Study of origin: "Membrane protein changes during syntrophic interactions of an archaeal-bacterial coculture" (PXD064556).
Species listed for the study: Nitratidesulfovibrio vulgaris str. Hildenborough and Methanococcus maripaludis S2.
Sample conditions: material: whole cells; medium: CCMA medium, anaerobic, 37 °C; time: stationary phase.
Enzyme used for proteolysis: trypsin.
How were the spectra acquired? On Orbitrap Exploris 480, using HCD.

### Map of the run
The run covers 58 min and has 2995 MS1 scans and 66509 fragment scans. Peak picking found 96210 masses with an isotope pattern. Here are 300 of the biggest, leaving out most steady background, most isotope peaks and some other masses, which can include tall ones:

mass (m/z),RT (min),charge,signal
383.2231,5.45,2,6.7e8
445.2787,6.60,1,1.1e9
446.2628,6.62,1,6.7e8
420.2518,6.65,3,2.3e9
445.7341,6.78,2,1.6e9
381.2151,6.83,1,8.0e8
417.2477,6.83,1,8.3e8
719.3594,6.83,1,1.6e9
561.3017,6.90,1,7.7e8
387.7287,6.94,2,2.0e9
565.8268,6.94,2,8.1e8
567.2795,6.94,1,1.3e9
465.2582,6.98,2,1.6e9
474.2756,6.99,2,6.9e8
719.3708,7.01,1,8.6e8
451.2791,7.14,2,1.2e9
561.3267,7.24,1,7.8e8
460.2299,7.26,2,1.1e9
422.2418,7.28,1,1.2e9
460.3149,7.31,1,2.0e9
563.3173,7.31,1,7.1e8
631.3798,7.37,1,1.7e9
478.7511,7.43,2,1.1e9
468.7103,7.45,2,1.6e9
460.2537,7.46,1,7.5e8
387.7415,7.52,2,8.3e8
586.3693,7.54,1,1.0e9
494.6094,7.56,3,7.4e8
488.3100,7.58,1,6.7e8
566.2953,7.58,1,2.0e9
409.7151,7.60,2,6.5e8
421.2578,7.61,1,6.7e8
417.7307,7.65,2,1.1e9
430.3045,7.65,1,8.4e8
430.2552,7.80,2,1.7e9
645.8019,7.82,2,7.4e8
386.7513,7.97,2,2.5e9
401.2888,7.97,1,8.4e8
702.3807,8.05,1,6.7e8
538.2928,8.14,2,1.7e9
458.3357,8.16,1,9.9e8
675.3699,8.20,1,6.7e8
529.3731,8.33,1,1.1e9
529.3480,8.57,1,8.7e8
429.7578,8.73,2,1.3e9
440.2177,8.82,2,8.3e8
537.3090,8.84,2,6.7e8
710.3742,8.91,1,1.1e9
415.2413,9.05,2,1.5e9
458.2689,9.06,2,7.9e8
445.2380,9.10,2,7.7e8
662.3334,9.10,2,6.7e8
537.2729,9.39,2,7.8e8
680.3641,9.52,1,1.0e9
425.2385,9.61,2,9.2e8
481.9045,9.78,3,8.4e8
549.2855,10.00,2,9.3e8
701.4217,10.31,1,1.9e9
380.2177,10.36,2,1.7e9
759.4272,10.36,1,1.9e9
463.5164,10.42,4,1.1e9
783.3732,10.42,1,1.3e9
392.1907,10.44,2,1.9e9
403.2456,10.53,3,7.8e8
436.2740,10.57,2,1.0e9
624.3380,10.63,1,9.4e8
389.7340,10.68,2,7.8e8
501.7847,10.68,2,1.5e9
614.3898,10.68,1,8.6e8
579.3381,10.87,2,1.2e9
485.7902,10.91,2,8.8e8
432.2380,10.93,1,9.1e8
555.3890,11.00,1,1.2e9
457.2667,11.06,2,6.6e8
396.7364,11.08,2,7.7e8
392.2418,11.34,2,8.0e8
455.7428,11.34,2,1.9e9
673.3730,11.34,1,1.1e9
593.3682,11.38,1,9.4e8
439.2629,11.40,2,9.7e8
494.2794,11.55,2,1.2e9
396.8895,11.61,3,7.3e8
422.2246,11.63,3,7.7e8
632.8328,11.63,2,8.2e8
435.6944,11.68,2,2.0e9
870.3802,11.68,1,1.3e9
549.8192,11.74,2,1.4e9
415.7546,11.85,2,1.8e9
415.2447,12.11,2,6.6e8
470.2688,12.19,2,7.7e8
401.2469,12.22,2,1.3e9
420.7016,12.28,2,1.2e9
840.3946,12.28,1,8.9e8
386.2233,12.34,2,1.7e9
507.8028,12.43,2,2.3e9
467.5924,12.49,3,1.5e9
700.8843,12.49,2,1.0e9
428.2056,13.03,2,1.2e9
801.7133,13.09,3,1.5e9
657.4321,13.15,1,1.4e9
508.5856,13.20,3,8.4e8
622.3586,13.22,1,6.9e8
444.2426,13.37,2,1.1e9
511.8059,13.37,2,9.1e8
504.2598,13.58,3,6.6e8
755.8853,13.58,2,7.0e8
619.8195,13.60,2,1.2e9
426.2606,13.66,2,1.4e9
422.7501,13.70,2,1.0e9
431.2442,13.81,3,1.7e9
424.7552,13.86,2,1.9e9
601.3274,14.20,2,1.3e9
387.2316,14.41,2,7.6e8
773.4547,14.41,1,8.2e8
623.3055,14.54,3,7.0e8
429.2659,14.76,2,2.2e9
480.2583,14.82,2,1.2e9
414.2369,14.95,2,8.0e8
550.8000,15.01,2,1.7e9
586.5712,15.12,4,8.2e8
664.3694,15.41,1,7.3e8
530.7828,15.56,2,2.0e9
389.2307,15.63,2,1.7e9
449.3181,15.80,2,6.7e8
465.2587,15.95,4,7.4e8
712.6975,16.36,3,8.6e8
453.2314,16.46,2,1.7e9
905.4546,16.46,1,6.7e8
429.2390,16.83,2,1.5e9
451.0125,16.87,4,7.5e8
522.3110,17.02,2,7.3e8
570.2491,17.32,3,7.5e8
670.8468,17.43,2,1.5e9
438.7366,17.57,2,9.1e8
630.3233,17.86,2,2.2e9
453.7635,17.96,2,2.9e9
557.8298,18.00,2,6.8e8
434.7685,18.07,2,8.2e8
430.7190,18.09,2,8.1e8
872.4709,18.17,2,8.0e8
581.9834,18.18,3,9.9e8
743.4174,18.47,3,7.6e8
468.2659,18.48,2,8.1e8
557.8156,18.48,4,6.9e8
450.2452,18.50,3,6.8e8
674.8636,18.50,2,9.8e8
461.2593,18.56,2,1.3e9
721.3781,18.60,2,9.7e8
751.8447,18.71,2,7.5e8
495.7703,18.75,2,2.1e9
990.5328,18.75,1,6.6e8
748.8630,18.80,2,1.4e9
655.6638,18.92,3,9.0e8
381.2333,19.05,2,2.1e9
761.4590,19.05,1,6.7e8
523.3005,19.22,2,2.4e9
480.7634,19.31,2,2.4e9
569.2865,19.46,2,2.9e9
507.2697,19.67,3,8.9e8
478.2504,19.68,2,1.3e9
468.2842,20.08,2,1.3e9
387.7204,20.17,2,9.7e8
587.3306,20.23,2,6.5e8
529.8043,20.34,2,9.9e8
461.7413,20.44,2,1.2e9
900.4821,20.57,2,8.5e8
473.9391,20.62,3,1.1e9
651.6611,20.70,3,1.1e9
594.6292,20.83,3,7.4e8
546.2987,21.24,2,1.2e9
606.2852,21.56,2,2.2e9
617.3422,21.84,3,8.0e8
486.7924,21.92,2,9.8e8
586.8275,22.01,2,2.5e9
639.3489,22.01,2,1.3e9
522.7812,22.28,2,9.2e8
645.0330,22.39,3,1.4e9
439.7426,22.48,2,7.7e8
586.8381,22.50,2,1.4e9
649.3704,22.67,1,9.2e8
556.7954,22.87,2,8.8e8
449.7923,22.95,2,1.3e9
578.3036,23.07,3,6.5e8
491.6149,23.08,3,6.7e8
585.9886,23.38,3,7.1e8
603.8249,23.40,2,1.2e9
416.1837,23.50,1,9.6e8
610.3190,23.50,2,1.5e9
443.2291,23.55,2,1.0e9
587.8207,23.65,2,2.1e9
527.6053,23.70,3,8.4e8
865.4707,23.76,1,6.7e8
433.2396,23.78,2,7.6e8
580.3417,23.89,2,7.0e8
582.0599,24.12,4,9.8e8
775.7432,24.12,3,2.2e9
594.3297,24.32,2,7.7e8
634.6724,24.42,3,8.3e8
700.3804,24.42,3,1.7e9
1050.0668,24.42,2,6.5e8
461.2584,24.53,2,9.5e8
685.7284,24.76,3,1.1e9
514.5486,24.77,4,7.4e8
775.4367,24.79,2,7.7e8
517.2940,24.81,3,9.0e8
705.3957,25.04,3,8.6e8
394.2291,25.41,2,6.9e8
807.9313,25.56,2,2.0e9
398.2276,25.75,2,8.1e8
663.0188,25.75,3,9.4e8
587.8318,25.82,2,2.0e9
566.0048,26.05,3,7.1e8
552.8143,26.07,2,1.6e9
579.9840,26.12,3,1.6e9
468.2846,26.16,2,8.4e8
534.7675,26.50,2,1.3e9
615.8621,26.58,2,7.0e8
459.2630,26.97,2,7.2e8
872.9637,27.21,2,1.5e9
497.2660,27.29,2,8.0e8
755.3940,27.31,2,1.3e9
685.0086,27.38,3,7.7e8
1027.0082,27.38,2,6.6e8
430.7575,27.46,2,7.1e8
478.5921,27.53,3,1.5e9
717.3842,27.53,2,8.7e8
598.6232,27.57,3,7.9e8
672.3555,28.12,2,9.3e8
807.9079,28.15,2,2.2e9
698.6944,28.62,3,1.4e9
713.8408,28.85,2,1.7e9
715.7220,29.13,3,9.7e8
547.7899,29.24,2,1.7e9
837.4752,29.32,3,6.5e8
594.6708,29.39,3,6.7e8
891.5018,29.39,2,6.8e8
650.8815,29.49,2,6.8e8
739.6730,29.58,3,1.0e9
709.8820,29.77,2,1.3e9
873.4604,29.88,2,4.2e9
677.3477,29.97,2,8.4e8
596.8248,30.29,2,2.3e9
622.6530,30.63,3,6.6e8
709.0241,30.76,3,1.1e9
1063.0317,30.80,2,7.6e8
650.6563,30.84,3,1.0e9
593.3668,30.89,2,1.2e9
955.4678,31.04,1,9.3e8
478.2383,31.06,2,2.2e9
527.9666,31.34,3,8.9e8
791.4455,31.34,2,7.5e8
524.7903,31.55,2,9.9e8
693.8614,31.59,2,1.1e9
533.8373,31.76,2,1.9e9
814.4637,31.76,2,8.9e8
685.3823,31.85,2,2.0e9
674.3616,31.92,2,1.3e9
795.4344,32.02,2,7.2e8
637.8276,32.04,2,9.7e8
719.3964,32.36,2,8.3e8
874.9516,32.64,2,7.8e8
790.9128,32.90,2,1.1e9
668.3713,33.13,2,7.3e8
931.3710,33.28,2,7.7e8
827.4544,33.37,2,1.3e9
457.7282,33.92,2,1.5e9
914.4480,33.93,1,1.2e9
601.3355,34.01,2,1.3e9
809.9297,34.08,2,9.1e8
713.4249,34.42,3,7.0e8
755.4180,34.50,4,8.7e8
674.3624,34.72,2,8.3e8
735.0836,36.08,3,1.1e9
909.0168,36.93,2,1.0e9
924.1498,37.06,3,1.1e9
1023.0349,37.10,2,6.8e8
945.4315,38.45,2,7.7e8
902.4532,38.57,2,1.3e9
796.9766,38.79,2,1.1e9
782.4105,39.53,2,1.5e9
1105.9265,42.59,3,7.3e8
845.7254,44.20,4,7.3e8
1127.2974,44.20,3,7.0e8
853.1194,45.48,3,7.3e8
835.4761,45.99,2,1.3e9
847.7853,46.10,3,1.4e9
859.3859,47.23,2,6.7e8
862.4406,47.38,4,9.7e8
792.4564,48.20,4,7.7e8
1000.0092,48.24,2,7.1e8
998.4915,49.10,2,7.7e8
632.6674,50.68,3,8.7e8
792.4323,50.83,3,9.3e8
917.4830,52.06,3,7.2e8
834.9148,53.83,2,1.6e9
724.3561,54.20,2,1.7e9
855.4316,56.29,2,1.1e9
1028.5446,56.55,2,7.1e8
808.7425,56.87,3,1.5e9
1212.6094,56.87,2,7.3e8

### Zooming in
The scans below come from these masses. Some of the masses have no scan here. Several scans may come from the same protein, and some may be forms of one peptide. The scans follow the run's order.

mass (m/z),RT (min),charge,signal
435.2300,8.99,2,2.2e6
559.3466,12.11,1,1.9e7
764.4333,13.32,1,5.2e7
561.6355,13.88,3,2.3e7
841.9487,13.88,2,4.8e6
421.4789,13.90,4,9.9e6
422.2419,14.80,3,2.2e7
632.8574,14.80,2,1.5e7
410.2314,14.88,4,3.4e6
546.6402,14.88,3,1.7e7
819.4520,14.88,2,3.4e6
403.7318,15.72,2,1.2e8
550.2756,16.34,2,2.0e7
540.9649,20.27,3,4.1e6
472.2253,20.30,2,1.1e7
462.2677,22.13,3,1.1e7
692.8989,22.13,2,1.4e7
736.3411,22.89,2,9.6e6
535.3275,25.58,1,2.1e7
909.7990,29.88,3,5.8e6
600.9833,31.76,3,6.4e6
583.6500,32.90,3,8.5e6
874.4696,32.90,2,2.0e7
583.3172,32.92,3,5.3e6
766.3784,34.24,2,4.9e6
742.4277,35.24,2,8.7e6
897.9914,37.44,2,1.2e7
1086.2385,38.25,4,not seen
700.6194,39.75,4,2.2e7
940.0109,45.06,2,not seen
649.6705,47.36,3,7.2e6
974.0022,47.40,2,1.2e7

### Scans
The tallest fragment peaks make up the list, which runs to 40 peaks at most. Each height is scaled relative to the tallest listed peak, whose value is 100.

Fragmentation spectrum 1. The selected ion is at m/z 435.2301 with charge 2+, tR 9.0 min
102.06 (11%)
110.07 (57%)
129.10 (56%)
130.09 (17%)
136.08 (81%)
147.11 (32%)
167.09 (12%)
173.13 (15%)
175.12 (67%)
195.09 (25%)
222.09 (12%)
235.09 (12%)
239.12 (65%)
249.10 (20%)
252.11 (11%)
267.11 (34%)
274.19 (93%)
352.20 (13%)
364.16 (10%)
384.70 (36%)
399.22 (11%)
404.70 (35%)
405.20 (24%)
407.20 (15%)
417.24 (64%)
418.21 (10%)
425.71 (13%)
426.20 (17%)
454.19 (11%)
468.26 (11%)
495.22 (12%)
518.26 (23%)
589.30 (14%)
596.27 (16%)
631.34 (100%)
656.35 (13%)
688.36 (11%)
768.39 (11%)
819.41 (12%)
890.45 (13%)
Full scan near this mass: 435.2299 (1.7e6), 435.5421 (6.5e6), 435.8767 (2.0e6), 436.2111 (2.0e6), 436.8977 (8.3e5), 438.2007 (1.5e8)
Best match: THLEDVR (99%)
Peak annotations:
  175.12 y1
  274.19 y2
  518.26 y4
  631.34 y5
  384.70 y6(2+)
  239.12 b2
  352.20 b3
  596.27 b5
  495.22 internal HLED
  102.06 immonium E
  110.07 immonium H

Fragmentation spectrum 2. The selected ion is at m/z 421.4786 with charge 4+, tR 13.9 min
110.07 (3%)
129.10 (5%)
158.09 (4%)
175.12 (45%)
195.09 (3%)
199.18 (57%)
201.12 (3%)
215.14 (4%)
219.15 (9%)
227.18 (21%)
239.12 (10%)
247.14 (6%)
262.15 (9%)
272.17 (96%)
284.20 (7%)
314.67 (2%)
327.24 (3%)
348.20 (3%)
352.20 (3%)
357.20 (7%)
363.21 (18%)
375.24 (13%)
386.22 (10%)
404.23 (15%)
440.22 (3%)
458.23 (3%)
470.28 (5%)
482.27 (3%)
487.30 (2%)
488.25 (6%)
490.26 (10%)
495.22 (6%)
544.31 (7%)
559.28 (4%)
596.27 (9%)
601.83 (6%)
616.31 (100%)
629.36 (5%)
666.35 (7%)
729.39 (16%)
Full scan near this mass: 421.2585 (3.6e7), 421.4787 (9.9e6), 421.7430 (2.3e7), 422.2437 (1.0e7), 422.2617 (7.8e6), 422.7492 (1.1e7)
Against scan 1, the neutral mass is about 813.44 Da heavier. Shared peaks include that scan's b2, b3, b5 and y1.
Best match: THLEDVRVDKDLSR (99%)
Peak annotations:
  175.12 y1
  262.15 y2
  375.24 y3
  490.26 y4
  544.31 y9(2+)
  363.21 y9(3+)
  601.83 y10(2+)
  666.35 y11(2+)
  482.27 y12(3+)
  239.12 b2
  352.20 b3
  596.27 b5
  158.09 y1-NH3
  458.23 internal VDKD
  470.28 internal DVRV
  495.22 internal HLED
  110.07 immonium H
Another precursor seems to contribute: LLGATDPR (2+, m/z 421.74): b2 227.18, y2 272.17, b3 284.20, y4 488.25, y5 559.28, y6 616.31, y7 729.39

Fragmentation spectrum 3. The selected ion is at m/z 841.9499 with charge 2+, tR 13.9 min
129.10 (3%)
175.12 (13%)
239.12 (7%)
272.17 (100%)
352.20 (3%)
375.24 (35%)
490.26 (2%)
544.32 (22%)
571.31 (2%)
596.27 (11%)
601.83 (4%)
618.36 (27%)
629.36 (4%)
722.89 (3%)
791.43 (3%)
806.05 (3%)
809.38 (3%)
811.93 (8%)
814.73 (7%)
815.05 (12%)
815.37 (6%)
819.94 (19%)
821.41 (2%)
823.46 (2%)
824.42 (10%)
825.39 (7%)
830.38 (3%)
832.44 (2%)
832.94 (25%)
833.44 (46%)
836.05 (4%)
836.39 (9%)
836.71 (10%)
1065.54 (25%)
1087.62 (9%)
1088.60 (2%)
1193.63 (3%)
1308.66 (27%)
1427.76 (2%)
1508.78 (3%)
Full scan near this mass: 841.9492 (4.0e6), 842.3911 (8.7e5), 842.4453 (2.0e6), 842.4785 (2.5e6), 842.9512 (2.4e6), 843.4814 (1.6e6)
Same neutral mass as scan 2, in a different charge state and at about the same time. Recurring here: that scan's b2, b3, b5, y1, y3, y4, y9(2+) and y10(2+).
Best match: THLEDVRVDKDLSR (99%)
Peak annotations:
  175.12 y1
  375.24 y3
  490.26 y4
  618.36 y5
  1087.62 y9
  544.32 y9(2+)
  601.83 y10(2+)
  722.89 y12(2+)
  791.43 y13(2+)
  239.12 b2
  352.20 b3
  596.27 b5
  1065.54 b9
  1193.63 b10
  1308.66 b11
  1508.78 b13
  1427.76 y12-NH3
  832.94 parent-H2O(2+)
  833.44 parent-NH3(2+)

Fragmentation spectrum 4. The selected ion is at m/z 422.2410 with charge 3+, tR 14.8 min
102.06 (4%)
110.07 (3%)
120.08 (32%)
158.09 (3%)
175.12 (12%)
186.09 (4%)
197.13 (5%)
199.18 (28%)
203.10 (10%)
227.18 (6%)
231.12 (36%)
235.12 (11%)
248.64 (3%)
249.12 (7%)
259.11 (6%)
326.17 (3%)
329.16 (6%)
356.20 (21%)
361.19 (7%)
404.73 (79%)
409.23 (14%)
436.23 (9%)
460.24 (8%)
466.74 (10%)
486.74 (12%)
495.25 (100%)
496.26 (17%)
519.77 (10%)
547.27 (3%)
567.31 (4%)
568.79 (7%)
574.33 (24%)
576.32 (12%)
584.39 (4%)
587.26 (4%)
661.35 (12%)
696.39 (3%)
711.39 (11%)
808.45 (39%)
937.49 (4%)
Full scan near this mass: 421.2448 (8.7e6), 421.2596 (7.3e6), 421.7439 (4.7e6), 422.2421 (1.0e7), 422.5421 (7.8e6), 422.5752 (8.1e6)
Best match: ILTEPHNALTR (99%)
Peak annotations:
  175.12 y1
  574.33 y5
  711.39 y6
  356.20 y6(2+)
  808.45 y7
  404.73 y7(2+)
  937.49 y8
  519.77 y9(2+)
  576.32 y10(2+)
  227.18 b2
  158.09 y1-NH3
  460.24 y8-H2O(2+)
  567.31 y10-H2O(2+)
  199.18 a2
  235.12 internal PH
  436.23 internal HNAL
  102.06 immonium E
  110.07 immonium H

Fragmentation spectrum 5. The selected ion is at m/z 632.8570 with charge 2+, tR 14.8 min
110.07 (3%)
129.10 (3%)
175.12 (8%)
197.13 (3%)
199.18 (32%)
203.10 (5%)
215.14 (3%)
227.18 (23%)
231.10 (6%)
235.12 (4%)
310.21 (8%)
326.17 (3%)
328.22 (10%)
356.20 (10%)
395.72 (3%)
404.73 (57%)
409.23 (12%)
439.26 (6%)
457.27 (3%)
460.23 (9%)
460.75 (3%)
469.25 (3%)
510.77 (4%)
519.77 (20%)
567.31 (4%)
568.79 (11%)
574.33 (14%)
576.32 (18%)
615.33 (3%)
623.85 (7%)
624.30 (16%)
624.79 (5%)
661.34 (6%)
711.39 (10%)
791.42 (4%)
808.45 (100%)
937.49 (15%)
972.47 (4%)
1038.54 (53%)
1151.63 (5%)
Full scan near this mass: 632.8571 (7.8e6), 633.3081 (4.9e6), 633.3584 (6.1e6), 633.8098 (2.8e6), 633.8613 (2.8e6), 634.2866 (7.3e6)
The same neutral mass as scan 4, at another charge and at about the same time. Recurring here: that scan's y5, y6, y6(2+), y7, y7(2+), y8, y9(2+) and y10(2+).
Best match: ILTEPHNALTR (99%)
Peak annotations:
  175.12 y1
  574.33 y5
  711.39 y6
  356.20 y6(2+)
  808.45 y7
  404.73 y7(2+)
  937.49 y8
  469.25 y8(2+)
  1038.54 y9
  519.77 y9(2+)
  1151.63 y10
  576.32 y10(2+)
  227.18 b2
  328.22 b3
  457.27 b4
  791.42 y7-NH3
  395.72 y7-H2O(2+)
  510.77 y9-H2O(2+)
  567.31 y10-H2O(2+)
  310.21 b3-H2O
  439.26 b4-H2O
  199.18 a2
  623.85 parent-H2O(2+)
  197.13 internal LT-H2O
  203.10 internal TE-CO
  215.14 internal LT
  231.10 internal TE
  235.12 internal PH
  110.07 immonium H

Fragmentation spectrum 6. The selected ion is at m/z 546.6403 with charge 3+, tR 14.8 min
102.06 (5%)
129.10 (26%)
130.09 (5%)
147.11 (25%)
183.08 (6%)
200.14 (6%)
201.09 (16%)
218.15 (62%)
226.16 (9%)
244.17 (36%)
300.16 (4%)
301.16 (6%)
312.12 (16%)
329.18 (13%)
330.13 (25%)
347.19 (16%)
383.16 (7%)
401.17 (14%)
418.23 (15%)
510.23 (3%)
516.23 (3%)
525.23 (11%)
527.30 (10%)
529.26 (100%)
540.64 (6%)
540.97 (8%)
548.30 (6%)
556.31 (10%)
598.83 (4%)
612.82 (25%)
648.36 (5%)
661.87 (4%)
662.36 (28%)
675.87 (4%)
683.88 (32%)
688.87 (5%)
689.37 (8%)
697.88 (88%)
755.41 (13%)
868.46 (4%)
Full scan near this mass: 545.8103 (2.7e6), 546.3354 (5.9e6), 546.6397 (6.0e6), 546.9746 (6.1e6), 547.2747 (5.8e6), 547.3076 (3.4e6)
Best match: QRLEPSLRDEVAPK (99%)
Peak annotations:
  147.11 y1
  244.17 y2
  556.31 y10(2+)
  527.30 b4
  548.30 b9(2+)
  612.82 b10(2+)
  662.36 b11(2+)
  697.88 b12(2+)
  129.10 y1-H2O
  130.09 y1-NH3
  226.16 y2-H2O
  688.87 b12-H2O(2+)
  689.37 b12-NH3(2+)
  540.64 parent-H2O(3+)
  540.97 parent-NH3(3+)
  300.16 internal EVA
  102.06 immonium E

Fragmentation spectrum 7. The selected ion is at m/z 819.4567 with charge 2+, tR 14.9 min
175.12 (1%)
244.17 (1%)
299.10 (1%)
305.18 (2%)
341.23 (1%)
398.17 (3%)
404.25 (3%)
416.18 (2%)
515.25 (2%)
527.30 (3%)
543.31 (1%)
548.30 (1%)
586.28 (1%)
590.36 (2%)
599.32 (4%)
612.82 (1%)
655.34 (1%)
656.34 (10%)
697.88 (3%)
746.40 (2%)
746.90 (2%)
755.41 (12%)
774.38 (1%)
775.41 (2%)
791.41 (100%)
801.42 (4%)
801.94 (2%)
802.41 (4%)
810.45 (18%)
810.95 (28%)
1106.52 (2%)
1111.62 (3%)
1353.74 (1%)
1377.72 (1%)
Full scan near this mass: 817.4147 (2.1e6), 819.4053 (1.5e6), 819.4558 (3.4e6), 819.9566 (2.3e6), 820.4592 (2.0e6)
Same neutral mass as scan 6, in a different charge state and at about the same time. Shared peaks include that scan's b4, b9(2+), b10(2+), b12(2+) and y2.
Best match: QRLEPSLRDEVAPK (99%)
Peak annotations:
  244.17 y2
  543.31 y5
  1111.62 y10
  1353.74 y12
  527.30 b4
  548.30 b9(2+)
  612.82 b10(2+)
  697.88 b12(2+)
  746.40 b13(2+)
  1377.72 b12-NH3
  810.45 parent-H2O(2+)
  810.95 parent-NH3(2+)
  746.90 b13(2+) iso1

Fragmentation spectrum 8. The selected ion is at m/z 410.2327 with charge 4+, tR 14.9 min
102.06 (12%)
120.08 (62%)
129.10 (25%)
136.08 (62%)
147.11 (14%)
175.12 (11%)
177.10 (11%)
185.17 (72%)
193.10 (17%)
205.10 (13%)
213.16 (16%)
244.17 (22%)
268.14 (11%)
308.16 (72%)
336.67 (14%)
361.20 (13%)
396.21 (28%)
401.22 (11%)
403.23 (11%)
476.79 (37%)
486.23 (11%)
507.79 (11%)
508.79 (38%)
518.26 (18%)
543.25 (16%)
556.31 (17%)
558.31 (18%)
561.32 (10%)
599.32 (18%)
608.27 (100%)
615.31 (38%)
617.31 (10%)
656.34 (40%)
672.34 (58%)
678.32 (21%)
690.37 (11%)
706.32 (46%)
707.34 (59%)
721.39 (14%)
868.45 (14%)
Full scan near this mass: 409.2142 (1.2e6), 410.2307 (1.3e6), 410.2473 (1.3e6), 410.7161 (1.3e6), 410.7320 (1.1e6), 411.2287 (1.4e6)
Same neutral mass as scan 6, in a different charge state and at about the same time. The peaks in common include scan 6's y1, y2 and y10(2+).
Best match: QRLEPSLRDEVAPK (90%)
Peak annotations:
  147.11 y1
  244.17 y2
  507.79 y9(2+)
  556.31 y10(2+)
  129.10 y1-H2O
  268.14 b2-NH3
  102.06 immonium E
Another precursor seems to contribute: FGPDEVR (2+, m/z 410.21): y1 175.12, b2 205.10, y3 403.23, y4 518.26, y5 615.31, y6 672.34

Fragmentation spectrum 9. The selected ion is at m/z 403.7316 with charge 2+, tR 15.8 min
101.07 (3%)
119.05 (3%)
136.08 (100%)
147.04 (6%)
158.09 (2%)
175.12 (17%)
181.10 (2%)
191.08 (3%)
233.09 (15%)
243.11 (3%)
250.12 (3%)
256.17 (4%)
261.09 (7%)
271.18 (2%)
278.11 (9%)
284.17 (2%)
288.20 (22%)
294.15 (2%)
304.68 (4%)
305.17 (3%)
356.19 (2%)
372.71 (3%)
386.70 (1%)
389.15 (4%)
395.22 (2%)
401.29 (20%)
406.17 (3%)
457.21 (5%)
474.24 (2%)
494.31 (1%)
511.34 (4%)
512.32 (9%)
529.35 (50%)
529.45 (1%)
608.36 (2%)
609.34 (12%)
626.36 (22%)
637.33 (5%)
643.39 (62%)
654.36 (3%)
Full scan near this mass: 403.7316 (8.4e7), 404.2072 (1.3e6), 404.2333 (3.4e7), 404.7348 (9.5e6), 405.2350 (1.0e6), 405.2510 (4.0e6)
Best match: YNIGLAR (45%) / other (55%)
Peak annotations:
  175.12 y1
  529.35 y5
  643.39 y6
  278.11 b2
  158.09 y1-NH3
  512.32 y5-NH3
  626.36 y6-NH3
  261.09 b2-NH3
  250.12 a2
  395.22 parent-NH3(2+)
  136.08 immonium Y

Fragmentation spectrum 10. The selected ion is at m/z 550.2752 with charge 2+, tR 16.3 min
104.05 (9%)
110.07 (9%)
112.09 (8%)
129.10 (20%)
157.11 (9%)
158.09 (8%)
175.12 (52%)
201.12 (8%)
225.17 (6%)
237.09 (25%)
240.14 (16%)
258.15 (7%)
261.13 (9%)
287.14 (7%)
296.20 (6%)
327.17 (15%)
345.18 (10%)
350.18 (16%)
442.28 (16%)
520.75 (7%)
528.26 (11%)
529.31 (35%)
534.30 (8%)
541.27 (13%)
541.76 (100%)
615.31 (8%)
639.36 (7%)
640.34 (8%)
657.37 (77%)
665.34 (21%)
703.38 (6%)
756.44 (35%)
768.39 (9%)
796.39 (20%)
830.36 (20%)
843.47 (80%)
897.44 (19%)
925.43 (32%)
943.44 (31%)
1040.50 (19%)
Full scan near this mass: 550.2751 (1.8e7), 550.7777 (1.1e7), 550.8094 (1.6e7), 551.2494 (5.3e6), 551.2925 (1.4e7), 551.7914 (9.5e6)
Best match: RLYTMMER (99%)
Peak annotations:
  175.12 y1
  830.36 y6
  943.44 y7
  534.30 b4
  665.34 b5
  796.39 b6
  925.43 b7
  157.11 y1-H2O
  158.09 y1-NH3
  287.14 y2-NH3
  768.39 a6
  541.27 parent-H2O(2+)
  541.76 parent-NH3(2+)
  104.05 immonium M
  112.09 immonium R-NH3
Another precursor seems to contribute: GSISVQSPVAR (2+, m/z 550.81): b3 258.15, b4 345.18, y4 442.28, y5 529.31, y6 657.37, y7 756.44, y8 843.47

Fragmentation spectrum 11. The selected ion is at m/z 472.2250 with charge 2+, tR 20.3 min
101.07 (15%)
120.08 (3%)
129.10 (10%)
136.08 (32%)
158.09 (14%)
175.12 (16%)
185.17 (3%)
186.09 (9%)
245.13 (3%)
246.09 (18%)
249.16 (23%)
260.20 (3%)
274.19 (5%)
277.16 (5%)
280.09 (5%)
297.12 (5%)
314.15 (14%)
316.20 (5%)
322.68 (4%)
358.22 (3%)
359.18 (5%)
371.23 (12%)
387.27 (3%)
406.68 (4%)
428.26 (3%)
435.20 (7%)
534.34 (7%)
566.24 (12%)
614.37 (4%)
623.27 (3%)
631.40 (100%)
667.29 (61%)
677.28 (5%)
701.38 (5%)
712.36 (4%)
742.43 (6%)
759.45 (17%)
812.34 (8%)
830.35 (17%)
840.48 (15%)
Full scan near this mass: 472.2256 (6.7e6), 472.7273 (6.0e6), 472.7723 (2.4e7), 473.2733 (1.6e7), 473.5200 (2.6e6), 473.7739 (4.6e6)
Best match: LYTMMER (99%)
Peak annotations:
  175.12 y1
  435.20 y3
  566.24 y4
  667.29 y5
  830.35 y6
  277.16 b2
  158.09 y1-NH3
  812.34 y6-H2O
  406.68 y6-H2O(2+)
  249.16 a2
  136.08 immonium Y

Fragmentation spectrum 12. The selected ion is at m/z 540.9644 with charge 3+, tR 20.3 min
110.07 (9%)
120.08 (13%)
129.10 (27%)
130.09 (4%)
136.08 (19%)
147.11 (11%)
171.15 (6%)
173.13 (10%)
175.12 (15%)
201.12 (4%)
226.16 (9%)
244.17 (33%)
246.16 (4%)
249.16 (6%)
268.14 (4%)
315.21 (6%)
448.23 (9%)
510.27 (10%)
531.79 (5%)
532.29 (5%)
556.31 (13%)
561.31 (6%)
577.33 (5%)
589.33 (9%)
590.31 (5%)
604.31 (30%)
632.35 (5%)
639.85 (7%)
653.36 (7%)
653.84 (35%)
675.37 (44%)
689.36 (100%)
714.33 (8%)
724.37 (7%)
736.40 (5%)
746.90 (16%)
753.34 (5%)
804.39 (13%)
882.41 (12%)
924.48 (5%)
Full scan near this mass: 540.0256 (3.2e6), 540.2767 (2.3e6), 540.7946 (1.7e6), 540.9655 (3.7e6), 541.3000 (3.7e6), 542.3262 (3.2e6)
Relative to scan 7, this peptide measures about 17.03 Da lighter. Shared peaks include scan 7's y2. Shifted by that mass, divided by the ion's charge: that scan's b4 to 510.27, b10(2+) to 604.31, b12(2+) to 689.36.
Best match: [-17.0265]-QRLEPSLRDEVAPK (90%)
Peak annotations:
  147.11 y1
  244.17 y2
  315.21 y3
  556.31 y10(2+)
  268.14 b2
  510.27 b4
  604.31 b10(2+)
  653.84 b11(2+)
  689.36 b12(2+)
  129.10 y1-H2O
  130.09 y1-NH3
  226.16 y2-H2O
  173.13 internal SL-CO
  201.12 internal SL

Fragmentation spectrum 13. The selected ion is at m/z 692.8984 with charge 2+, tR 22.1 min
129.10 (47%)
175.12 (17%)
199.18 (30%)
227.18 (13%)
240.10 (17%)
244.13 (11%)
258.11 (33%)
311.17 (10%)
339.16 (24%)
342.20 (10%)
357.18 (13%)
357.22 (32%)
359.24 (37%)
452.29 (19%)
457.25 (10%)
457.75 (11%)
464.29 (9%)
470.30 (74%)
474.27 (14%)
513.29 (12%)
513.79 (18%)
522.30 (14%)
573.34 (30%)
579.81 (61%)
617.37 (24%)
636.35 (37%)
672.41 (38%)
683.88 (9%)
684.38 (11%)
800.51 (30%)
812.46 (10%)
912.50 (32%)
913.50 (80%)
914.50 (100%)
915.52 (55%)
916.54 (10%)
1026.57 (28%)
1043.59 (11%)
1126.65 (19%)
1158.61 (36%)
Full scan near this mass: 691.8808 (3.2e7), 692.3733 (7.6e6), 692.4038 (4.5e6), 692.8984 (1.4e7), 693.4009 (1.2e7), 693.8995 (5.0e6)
Best match: LLDQDKVVDIAR (99%)
Peak annotations:
  175.12 y1
  359.24 y3
  474.27 y4
  573.34 y5
  672.41 y6
  800.51 y7
  1043.59 y9
  522.30 y9(2+)
  1158.61 y10
  579.81 y10(2+)
  636.35 y11(2+)
  227.18 b2
  342.20 b3
  812.46 b7
  513.29 y9-H2O(2+)
  199.18 a2
  684.38 parent-NH3(2+)
  244.13 internal DK
  357.18 internal LDQ

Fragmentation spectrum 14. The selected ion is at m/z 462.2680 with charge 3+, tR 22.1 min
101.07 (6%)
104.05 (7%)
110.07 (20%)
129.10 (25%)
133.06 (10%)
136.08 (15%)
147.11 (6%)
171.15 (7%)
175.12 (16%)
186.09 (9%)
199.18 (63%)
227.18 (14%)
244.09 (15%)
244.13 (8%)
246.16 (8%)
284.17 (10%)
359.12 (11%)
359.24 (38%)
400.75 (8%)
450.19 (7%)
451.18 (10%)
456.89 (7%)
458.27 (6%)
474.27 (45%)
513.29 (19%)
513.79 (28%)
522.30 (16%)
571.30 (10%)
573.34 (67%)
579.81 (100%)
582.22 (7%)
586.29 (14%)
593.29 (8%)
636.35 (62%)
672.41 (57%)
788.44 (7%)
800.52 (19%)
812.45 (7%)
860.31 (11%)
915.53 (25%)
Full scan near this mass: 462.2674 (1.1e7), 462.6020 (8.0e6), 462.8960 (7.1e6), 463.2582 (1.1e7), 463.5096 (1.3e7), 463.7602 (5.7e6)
Same neutral mass as scan 13, at another charge and at about the same time. Recurring here: that scan's y1, y3, y4, y5, y6, y9(2+), y10(2+) and y11(2+).
Best match: LLDQDKVVDIAR (99%)
Peak annotations:
  175.12 y1
  246.16 y2
  359.24 y3
  474.27 y4
  573.34 y5
  672.41 y6
  400.75 y7(2+)
  915.53 y8
  458.27 y8(2+)
  522.30 y9(2+)
  579.81 y10(2+)
  636.35 y11(2+)
  227.18 b2
  812.45 b7
  513.29 y9-H2O(2+)
  571.30 y10-NH3(2+)
  199.18 a2
  244.09 internal DQ
  244.13 internal DK
  359.12 internal DQD
  101.07 immonium Q

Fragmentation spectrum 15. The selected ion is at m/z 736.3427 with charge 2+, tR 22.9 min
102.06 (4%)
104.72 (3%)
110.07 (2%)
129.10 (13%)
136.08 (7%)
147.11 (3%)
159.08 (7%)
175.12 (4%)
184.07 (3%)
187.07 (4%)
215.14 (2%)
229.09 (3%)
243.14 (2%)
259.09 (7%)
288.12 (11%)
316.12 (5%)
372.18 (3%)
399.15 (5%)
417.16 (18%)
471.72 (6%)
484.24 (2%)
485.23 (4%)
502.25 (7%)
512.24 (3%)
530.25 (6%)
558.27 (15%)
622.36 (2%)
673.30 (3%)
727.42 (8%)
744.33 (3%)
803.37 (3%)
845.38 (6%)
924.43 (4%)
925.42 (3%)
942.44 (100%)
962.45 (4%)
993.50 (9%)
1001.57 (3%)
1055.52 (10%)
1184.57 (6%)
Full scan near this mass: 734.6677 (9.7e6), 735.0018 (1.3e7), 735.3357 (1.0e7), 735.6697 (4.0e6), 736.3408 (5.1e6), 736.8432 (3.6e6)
Best match: TGEELPTADGYYR (99%)
Peak annotations:
  175.12 y1
  558.27 y4
  673.30 y5
  744.33 y6
  845.38 y7
  942.44 y8
  471.72 y8(2+)
  1055.52 y9
  1184.57 y10
  159.08 b2
  288.12 b3
  417.16 b4
  530.25 b5
  924.43 y8-H2O
  399.15 b4-H2O
  512.24 b5-H2O
  502.25 a5
  187.07 internal GE
  215.14 internal EL-CO
  243.14 internal EL
  259.09 internal EE
  316.12 internal GEE
  102.06 immonium E
  136.08 immonium Y

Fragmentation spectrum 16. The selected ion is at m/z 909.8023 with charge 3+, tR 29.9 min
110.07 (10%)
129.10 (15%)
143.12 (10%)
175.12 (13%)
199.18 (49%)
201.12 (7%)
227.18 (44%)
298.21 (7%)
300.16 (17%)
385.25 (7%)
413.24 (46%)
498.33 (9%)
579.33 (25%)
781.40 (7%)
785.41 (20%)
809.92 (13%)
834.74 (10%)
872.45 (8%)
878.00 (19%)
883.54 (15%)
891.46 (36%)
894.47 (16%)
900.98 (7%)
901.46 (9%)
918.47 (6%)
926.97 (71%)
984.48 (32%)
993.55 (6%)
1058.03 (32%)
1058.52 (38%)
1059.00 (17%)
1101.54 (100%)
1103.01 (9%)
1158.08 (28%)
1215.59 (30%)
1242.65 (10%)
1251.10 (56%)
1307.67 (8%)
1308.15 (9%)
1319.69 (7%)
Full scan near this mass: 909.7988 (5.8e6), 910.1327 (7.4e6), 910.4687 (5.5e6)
Best match: ILADISFDAPDRPGEHVTVDAAYVR (99%)
Peak annotations:
  175.12 y1
  579.33 y5
  894.47 y8
  993.55 y9
  785.41 y14(2+)
  891.46 y16(2+)
  926.97 y17(2+)
  984.48 y18(2+)
  1058.03 y19(2+)
  1101.54 y20(2+)
  1158.08 y21(2+)
  1215.59 y22(2+)
  1251.10 y23(2+)
  1307.67 y24(2+)
  227.18 b2
  298.21 b3
  413.24 b4
  918.47 y17-NH3(2+)
  199.18 a2
  385.25 a4
  201.12 internal IS
  300.16 internal LAD
  110.07 immonium H

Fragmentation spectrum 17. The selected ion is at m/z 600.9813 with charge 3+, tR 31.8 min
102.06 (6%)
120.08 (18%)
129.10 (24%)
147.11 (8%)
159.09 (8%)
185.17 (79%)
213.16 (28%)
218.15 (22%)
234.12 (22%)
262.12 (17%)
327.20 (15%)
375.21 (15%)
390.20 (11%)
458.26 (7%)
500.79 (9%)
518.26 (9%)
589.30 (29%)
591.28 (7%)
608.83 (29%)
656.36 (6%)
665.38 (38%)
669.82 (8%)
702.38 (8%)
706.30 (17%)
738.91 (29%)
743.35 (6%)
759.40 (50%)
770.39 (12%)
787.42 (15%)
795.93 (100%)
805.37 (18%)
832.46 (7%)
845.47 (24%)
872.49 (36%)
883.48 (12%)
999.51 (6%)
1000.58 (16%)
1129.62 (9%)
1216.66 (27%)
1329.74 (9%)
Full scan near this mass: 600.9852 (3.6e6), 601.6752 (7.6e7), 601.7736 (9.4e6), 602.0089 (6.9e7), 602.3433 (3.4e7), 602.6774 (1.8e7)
Best match: LREAWNLLVDEEASR (90%)
Peak annotations:
  591.28 y5
  706.30 y6
  805.37 y7
  883.48 b7
  102.06 immonium E
  159.09 immonium W
Another precursor seems to contribute: LVNFLSEKLGIAQGDAK (3+, m/z 601.67): y1 147.11, b2 213.16, y2 218.15, b3 327.20, y4 390.20, y5 518.26, y6 589.30, y7 702.38, y8 759.40, y9 872.49, y10 1000.58, y11 1129.62, y12 1216.66, y13 1329.74

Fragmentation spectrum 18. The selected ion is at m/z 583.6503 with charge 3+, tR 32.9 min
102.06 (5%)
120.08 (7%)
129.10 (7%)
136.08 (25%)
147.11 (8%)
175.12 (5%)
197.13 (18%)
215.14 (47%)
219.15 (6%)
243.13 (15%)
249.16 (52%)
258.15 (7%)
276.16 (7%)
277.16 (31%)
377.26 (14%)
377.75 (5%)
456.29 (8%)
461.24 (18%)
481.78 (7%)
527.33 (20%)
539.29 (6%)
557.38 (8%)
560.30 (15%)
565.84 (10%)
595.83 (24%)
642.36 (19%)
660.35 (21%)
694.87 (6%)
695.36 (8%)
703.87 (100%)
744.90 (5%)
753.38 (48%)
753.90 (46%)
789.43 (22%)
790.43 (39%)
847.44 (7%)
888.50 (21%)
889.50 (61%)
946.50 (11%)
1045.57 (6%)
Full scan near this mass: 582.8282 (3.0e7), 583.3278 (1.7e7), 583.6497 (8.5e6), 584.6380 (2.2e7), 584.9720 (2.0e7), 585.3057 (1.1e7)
Best match: EIVSELDRFVVGQEK picked at isotope +1 (99%)
Peak annotations:
  147.11 y1
  276.16 y2
  461.24 y4
  560.30 y5
  481.78 y8(2+)
  539.29 y9(2+)
  595.83 y10(2+)
  660.35 y11(2+)
  703.87 y12(2+)
  243.13 b2
  129.10 y1-H2O
  258.15 y2-H2O
  694.87 y12-H2O(2+)
  744.90 y13-NH3(2+)
  102.06 a1
  215.14 a2
  120.08 immonium F
  695.36 y12-H2O(2+) iso1

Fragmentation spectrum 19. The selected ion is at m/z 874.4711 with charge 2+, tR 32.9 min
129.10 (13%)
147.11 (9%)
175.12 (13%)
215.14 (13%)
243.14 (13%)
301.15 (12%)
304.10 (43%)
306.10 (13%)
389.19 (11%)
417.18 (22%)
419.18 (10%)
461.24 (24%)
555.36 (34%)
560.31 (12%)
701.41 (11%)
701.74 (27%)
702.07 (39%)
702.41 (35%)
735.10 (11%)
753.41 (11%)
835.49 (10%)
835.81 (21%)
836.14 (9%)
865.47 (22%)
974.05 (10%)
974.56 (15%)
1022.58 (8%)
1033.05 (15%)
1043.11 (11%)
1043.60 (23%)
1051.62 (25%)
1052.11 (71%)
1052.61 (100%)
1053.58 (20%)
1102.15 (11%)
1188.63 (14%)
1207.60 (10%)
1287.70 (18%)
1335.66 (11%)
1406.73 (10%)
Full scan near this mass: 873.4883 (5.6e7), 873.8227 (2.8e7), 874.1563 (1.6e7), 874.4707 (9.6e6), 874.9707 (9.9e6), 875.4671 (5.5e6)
Best match: EIVSELDRFVVGQEK (90%)
Peak annotations:
  147.11 y1
  461.24 y4
  560.31 y5
  1406.73 y12
  753.41 y13(2+)
  243.14 b2
  1188.63 b10
  1287.70 b11
  129.10 y1-H2O
  215.14 a2
  865.47 parent-H2O(2+)

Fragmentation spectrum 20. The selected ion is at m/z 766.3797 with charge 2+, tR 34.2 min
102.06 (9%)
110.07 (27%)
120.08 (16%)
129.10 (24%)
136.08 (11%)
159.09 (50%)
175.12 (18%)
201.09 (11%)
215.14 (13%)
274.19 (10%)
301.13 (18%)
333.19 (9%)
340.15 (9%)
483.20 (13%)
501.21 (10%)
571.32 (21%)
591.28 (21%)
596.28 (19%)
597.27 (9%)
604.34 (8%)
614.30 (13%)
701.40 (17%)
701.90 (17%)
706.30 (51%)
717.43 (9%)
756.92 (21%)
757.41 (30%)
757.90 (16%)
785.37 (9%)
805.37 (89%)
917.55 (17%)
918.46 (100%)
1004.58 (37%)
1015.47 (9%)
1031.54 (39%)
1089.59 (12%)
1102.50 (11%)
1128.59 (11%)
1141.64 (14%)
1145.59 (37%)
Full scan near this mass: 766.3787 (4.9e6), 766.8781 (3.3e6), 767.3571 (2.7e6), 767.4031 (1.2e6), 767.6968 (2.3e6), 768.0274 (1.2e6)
Against scan 17, this peptide measures about 269.18 Da lighter. Recurring here: that scan's y5, y6 and y7. Moved by the same mass: that scan's b7 to 614.30 (b5 here).
Best match: EAWNLLVDEEASR (99%)
Peak annotations:
  175.12 y1
  333.19 y3
  591.28 y5
  706.30 y6
  805.37 y7
  918.46 y8
  1031.54 y9
  1145.59 y10
  201.09 b2
  501.21 b4
  614.30 b5
  483.20 b4-H2O
  596.28 b5-H2O
  597.27 b5-NH3
  102.06 a1
  301.13 internal WN
  159.09 immonium W
Another precursor seems to contribute: GWFHSSLLASIGTR (2+, m/z 766.41): y6 604.34, y7 717.43, y10 1004.58, y11 1141.64

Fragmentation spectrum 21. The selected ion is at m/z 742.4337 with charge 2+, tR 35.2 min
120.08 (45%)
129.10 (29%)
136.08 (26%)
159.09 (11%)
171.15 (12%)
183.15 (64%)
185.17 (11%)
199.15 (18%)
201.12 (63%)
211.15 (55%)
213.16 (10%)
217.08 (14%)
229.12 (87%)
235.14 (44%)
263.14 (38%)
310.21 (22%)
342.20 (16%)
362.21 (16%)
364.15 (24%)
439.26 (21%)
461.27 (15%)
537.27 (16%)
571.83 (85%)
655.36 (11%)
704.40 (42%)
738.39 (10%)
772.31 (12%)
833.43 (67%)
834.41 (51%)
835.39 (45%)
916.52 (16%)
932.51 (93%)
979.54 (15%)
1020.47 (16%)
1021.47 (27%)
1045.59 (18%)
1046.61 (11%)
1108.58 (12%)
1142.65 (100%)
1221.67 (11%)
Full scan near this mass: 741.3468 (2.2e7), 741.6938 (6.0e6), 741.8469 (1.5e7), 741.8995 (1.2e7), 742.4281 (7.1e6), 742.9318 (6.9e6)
Best match: DLLPIVEGSVVNTK (90%)
Peak annotations:
  362.21 y3
  461.27 y4
  704.40 y7
  833.43 y8
  932.51 y9
  1045.59 y10
  1142.65 y11
  571.83 y11(2+)
  229.12 b2
  342.20 b3
  439.26 b4
  129.10 y1-H2O
  201.12 a2
  171.15 internal VV-CO
  183.15 internal LP-CO
  185.17 internal IV-CO
  199.15 internal VV
  211.15 internal LP
  213.16 internal IV
  310.21 internal PIV

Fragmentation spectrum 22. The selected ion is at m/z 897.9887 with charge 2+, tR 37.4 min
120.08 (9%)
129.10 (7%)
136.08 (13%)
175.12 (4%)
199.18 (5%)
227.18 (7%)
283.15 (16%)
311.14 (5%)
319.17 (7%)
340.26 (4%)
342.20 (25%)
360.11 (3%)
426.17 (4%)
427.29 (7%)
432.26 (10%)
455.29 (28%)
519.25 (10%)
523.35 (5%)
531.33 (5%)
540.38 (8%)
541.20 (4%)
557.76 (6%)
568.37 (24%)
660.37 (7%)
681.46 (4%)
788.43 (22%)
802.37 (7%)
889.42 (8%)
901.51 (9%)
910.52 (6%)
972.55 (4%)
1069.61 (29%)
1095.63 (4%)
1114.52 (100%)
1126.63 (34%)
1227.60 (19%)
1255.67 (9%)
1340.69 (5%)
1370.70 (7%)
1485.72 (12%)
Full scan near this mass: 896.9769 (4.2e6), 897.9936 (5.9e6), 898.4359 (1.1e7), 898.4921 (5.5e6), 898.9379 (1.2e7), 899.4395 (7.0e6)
Best match: LLDLLLPQSPADGGETR (99%)
Peak annotations:
  175.12 y1
  519.25 y5
  802.37 y8
  1114.52 y11
  557.76 y11(2+)
  1227.60 y12
  1340.69 y13
  227.18 b2
  342.20 b3
  455.29 b4
  568.37 b5
  681.46 b6
  199.18 a2
  427.29 a4
  540.38 a5
  340.26 internal LLL
Another precursor seems to contribute: YFDDEGPAIQEVLSGR (2+, m/z 898.43): b2 311.14, y3 319.17, b3 426.17, y4 432.26, y5 531.33, b4 541.20, y6 660.37, y7 788.43, y8 901.51, y9 972.55, y10 1069.61, y11 1126.63, y12 1255.67, y13 1370.70, y14 1485.72

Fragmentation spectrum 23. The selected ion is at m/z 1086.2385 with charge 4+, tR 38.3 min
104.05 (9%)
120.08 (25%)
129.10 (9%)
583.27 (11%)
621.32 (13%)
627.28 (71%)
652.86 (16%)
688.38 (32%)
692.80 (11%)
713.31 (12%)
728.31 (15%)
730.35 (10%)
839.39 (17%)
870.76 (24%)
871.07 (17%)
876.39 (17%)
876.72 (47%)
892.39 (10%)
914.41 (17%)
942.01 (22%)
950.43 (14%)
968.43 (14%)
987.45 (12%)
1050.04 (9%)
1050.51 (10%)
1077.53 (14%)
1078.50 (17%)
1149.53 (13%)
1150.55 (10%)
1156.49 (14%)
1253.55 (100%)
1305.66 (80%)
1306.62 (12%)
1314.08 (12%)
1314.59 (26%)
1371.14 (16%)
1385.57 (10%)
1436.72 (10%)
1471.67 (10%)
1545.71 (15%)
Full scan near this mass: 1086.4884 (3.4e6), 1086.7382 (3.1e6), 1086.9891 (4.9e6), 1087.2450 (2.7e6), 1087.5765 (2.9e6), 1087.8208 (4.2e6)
Best match: QGHLDDREVDMEVEESTKGPQMDIFAMPGMESMGNQFR (90%)
Peak annotations:
  621.32 y5
  839.39 y7
  968.43 y8
  1156.49 y10
  1253.55 y11
  627.28 y11(2+)
  692.80 y12(2+)
  728.31 y13(2+)
  1050.51 b9
  583.27 b10(2+)
  713.31 b12(2+)
  1314.08 b23(2+)
  876.39 b23(3+)
  104.05 immonium M
  120.08 immonium F
  876.72 b23(3+) iso1

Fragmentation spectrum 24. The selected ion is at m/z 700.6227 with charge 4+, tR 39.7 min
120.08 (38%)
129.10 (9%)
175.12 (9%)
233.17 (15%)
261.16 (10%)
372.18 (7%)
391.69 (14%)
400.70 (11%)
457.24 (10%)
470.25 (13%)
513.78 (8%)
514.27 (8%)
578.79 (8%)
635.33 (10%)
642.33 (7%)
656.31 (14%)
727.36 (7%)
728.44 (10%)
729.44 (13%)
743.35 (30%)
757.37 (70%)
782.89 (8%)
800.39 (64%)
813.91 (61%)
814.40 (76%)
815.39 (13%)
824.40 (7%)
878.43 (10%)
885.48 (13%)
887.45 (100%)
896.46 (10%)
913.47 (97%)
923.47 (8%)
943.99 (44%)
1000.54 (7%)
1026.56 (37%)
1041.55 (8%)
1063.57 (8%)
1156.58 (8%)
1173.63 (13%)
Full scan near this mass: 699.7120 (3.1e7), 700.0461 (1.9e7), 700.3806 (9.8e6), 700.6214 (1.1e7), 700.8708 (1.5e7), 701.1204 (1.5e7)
Best match: ERVEQTGIIFIDELDKVASGEGTHR (90%)
Peak annotations:
  175.12 y1
  470.25 y4
  656.31 y6
  743.35 y7
  372.18 y7(2+)
  814.40 y8
  1041.55 y10
  1156.58 y11
  578.79 y11(2+)
  635.33 y12(2+)
  757.37 y14(2+)
  813.91 y15(2+)
  887.45 y16(2+)
  1000.54 y18(2+)
  514.27 b4
  642.33 b5
  800.39 b7
  400.70 b7(2+)
  913.47 b8
  457.24 b8(2+)
  1026.56 b9
  513.78 b9(2+)
  1173.63 b10
  943.99 b16(2+)
  878.43 y16-H2O(2+)
  391.69 b7-H2O(2+)
  896.46 b8-NH3
  1063.57 b19-H2O(2+)
  885.48 a8
  233.17 internal IF-CO
  261.16 internal IF
  120.08 immonium F

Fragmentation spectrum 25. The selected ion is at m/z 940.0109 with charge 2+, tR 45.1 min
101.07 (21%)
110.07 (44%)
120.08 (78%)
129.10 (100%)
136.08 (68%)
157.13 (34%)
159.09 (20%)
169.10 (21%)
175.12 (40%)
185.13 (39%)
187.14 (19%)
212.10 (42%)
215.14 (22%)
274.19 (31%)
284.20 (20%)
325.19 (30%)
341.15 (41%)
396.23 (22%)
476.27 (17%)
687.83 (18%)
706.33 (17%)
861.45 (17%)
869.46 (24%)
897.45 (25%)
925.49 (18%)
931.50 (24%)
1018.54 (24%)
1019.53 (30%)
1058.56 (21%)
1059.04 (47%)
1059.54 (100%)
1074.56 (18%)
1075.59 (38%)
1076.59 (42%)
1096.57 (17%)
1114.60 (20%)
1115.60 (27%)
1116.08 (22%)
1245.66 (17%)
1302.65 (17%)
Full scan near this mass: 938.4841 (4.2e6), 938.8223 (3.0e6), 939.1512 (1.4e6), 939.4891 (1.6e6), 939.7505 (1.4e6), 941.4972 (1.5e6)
Best match: none found

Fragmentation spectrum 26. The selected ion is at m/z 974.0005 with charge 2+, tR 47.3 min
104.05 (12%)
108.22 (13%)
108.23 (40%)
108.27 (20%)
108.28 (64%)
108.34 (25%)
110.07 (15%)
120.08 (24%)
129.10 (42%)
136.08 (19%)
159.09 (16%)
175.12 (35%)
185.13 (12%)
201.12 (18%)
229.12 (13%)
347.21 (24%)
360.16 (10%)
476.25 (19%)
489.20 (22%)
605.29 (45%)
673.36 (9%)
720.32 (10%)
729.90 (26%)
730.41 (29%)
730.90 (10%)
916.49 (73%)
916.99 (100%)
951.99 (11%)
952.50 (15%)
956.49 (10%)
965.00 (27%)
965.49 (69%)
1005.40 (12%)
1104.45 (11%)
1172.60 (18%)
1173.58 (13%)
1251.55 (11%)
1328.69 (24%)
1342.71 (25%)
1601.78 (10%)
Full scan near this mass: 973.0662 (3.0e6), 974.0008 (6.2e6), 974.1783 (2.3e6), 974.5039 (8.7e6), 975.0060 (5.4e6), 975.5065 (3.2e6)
Best match: DLMEIGVSLIRDEEATR (99%)
Peak annotations:
  175.12 y1
  347.21 y3
  476.25 y4
  605.29 y5
  720.32 y6
  673.36 y12(2+)
  729.90 y13(2+)
  916.49 y16(2+)
  229.12 b2
  360.16 b3
  489.20 b4
  1342.71 b12
  1172.60 y10-NH3
  1328.69 y12-NH3
  201.12 a2
  965.00 parent-H2O(2+)
  965.49 parent-NH3(2+)
  104.05 immonium M
  730.41 y13(2+) iso1
  916.99 y16(2+) iso1

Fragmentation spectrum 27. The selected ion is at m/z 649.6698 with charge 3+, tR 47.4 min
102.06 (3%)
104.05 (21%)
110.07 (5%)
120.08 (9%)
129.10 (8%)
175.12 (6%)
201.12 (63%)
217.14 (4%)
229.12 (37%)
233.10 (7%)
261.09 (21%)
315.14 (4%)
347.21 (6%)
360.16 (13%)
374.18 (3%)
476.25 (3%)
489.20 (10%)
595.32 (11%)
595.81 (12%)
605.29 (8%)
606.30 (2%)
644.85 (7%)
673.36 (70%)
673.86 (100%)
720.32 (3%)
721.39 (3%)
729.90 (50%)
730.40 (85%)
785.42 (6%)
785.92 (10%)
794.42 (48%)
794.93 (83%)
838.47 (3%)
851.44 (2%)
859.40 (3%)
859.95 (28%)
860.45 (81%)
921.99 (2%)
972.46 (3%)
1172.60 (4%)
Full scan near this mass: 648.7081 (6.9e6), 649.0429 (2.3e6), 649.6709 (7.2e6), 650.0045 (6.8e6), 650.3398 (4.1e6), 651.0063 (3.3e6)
The same neutral mass as scan 26, at another charge and at about the same time. Shared peaks include scan 26's b4, y1, y3, y4, y5, y6, y12(2+) and y13(2+).
Best match: DLMEIGVSLIRDEEATR (99%)
Peak annotations:
  175.12 y1
  347.21 y3
  476.25 y4
  605.29 y5
  720.32 y6
  595.32 y10(2+)
  644.85 y11(2+)
  673.36 y12(2+)
  729.90 y13(2+)
  794.42 y14(2+)
  859.95 y15(2+)
  229.12 b2
  360.16 b3
  489.20 b4
  859.40 y7-NH3
  1172.60 y10-NH3
  721.39 y13-NH3(2+)
  785.42 y14-H2O(2+)
  851.44 y15-NH3(2+)
  201.12 a2
  233.10 internal ME-CO
  261.09 internal ME
  374.18 internal LME
  102.06 immonium E
  104.05 immonium M
  595.81 y10(2+) iso1
  673.86 y12(2+) iso1
  730.40 y13(2+) iso1
  785.92 y14-H2O(2+) iso1
  794.93 y14(2+) iso1

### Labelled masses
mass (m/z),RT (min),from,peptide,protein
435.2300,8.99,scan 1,THLEDVR,hslU
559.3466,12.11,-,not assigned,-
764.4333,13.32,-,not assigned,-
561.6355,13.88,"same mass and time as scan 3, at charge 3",THLEDVRVDKDLSR,hslU
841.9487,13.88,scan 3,THLEDVRVDKDLSR,hslU
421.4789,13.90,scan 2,THLEDVRVDKDLSR,hslU
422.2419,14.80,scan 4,ILTEPHNALTR,hslU
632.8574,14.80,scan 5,ILTEPHNALTR,hslU
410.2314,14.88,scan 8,QRLEPSLRDEVAPK,hslU
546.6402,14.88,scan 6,QRLEPSLRDEVAPK,hslU
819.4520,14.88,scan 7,QRLEPSLRDEVAPK,hslU
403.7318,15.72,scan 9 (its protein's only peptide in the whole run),YNIGLAR (only a guess),"FemAB family protein (Q729Q5), if the peptide is right (rests on one peptide)"
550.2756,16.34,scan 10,RLYTMMER,hslU
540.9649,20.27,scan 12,[-17.0265]-QRLEPSLRDEVAPK,hslU
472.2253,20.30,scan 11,LYTMMER,hslU
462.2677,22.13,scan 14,LLDQDKVVDIAR,hslU
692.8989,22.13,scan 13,LLDQDKVVDIAR,hslU
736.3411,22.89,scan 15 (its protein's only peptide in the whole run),TGEELPTADGYYR,Uncharacterized protein (Q725J6) (rests on one peptide)
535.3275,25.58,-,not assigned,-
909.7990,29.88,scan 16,ILADISFDAPDRPGEHVTVDAAYVR,hslU
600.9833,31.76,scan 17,LREAWNLLVDEEASR,hslU
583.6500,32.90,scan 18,EIVSELDRFVVGQEK picked at isotope +1,hslU
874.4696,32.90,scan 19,EIVSELDRFVVGQEK,hslU
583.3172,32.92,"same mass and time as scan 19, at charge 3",EIVSELDRFVVGQEK,hslU
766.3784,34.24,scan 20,EAWNLLVDEEASR,hslU
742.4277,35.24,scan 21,DLLPIVEGSVVNTK,hslU
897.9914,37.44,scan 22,LLDLLLPQSPADGGETR,hslU
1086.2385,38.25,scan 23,QGHLDDREVDMEVEESTKGPQMDIFAMPGMESMGNQFR,hslU
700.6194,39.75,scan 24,ERVEQTGIIFIDELDKVASGEGTHR,hslU
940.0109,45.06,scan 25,not assigned,-
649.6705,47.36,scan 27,DLMEIGVSLIRDEEATR,hslU
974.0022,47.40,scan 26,DLMEIGVSLIRDEEATR,hslU

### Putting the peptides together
- Scans 1, 2, 3, 4, 5, 6, 7, 8, 10, 11, 12, 13, 14, 16, 17, 18, 19, 20, 21, 22, 23, 24, 26 and 27: 16 peptides of ATP-dependent protease ATPase subunit HslU (hslU, Q72C17, Nitratidesulfovibrio vulgaris). These scans cover residues 8-22, 38-51, 102-118, 131-147, 160-197, 215-266, 278-291, 341-351 and 392-438 of its 441 residues.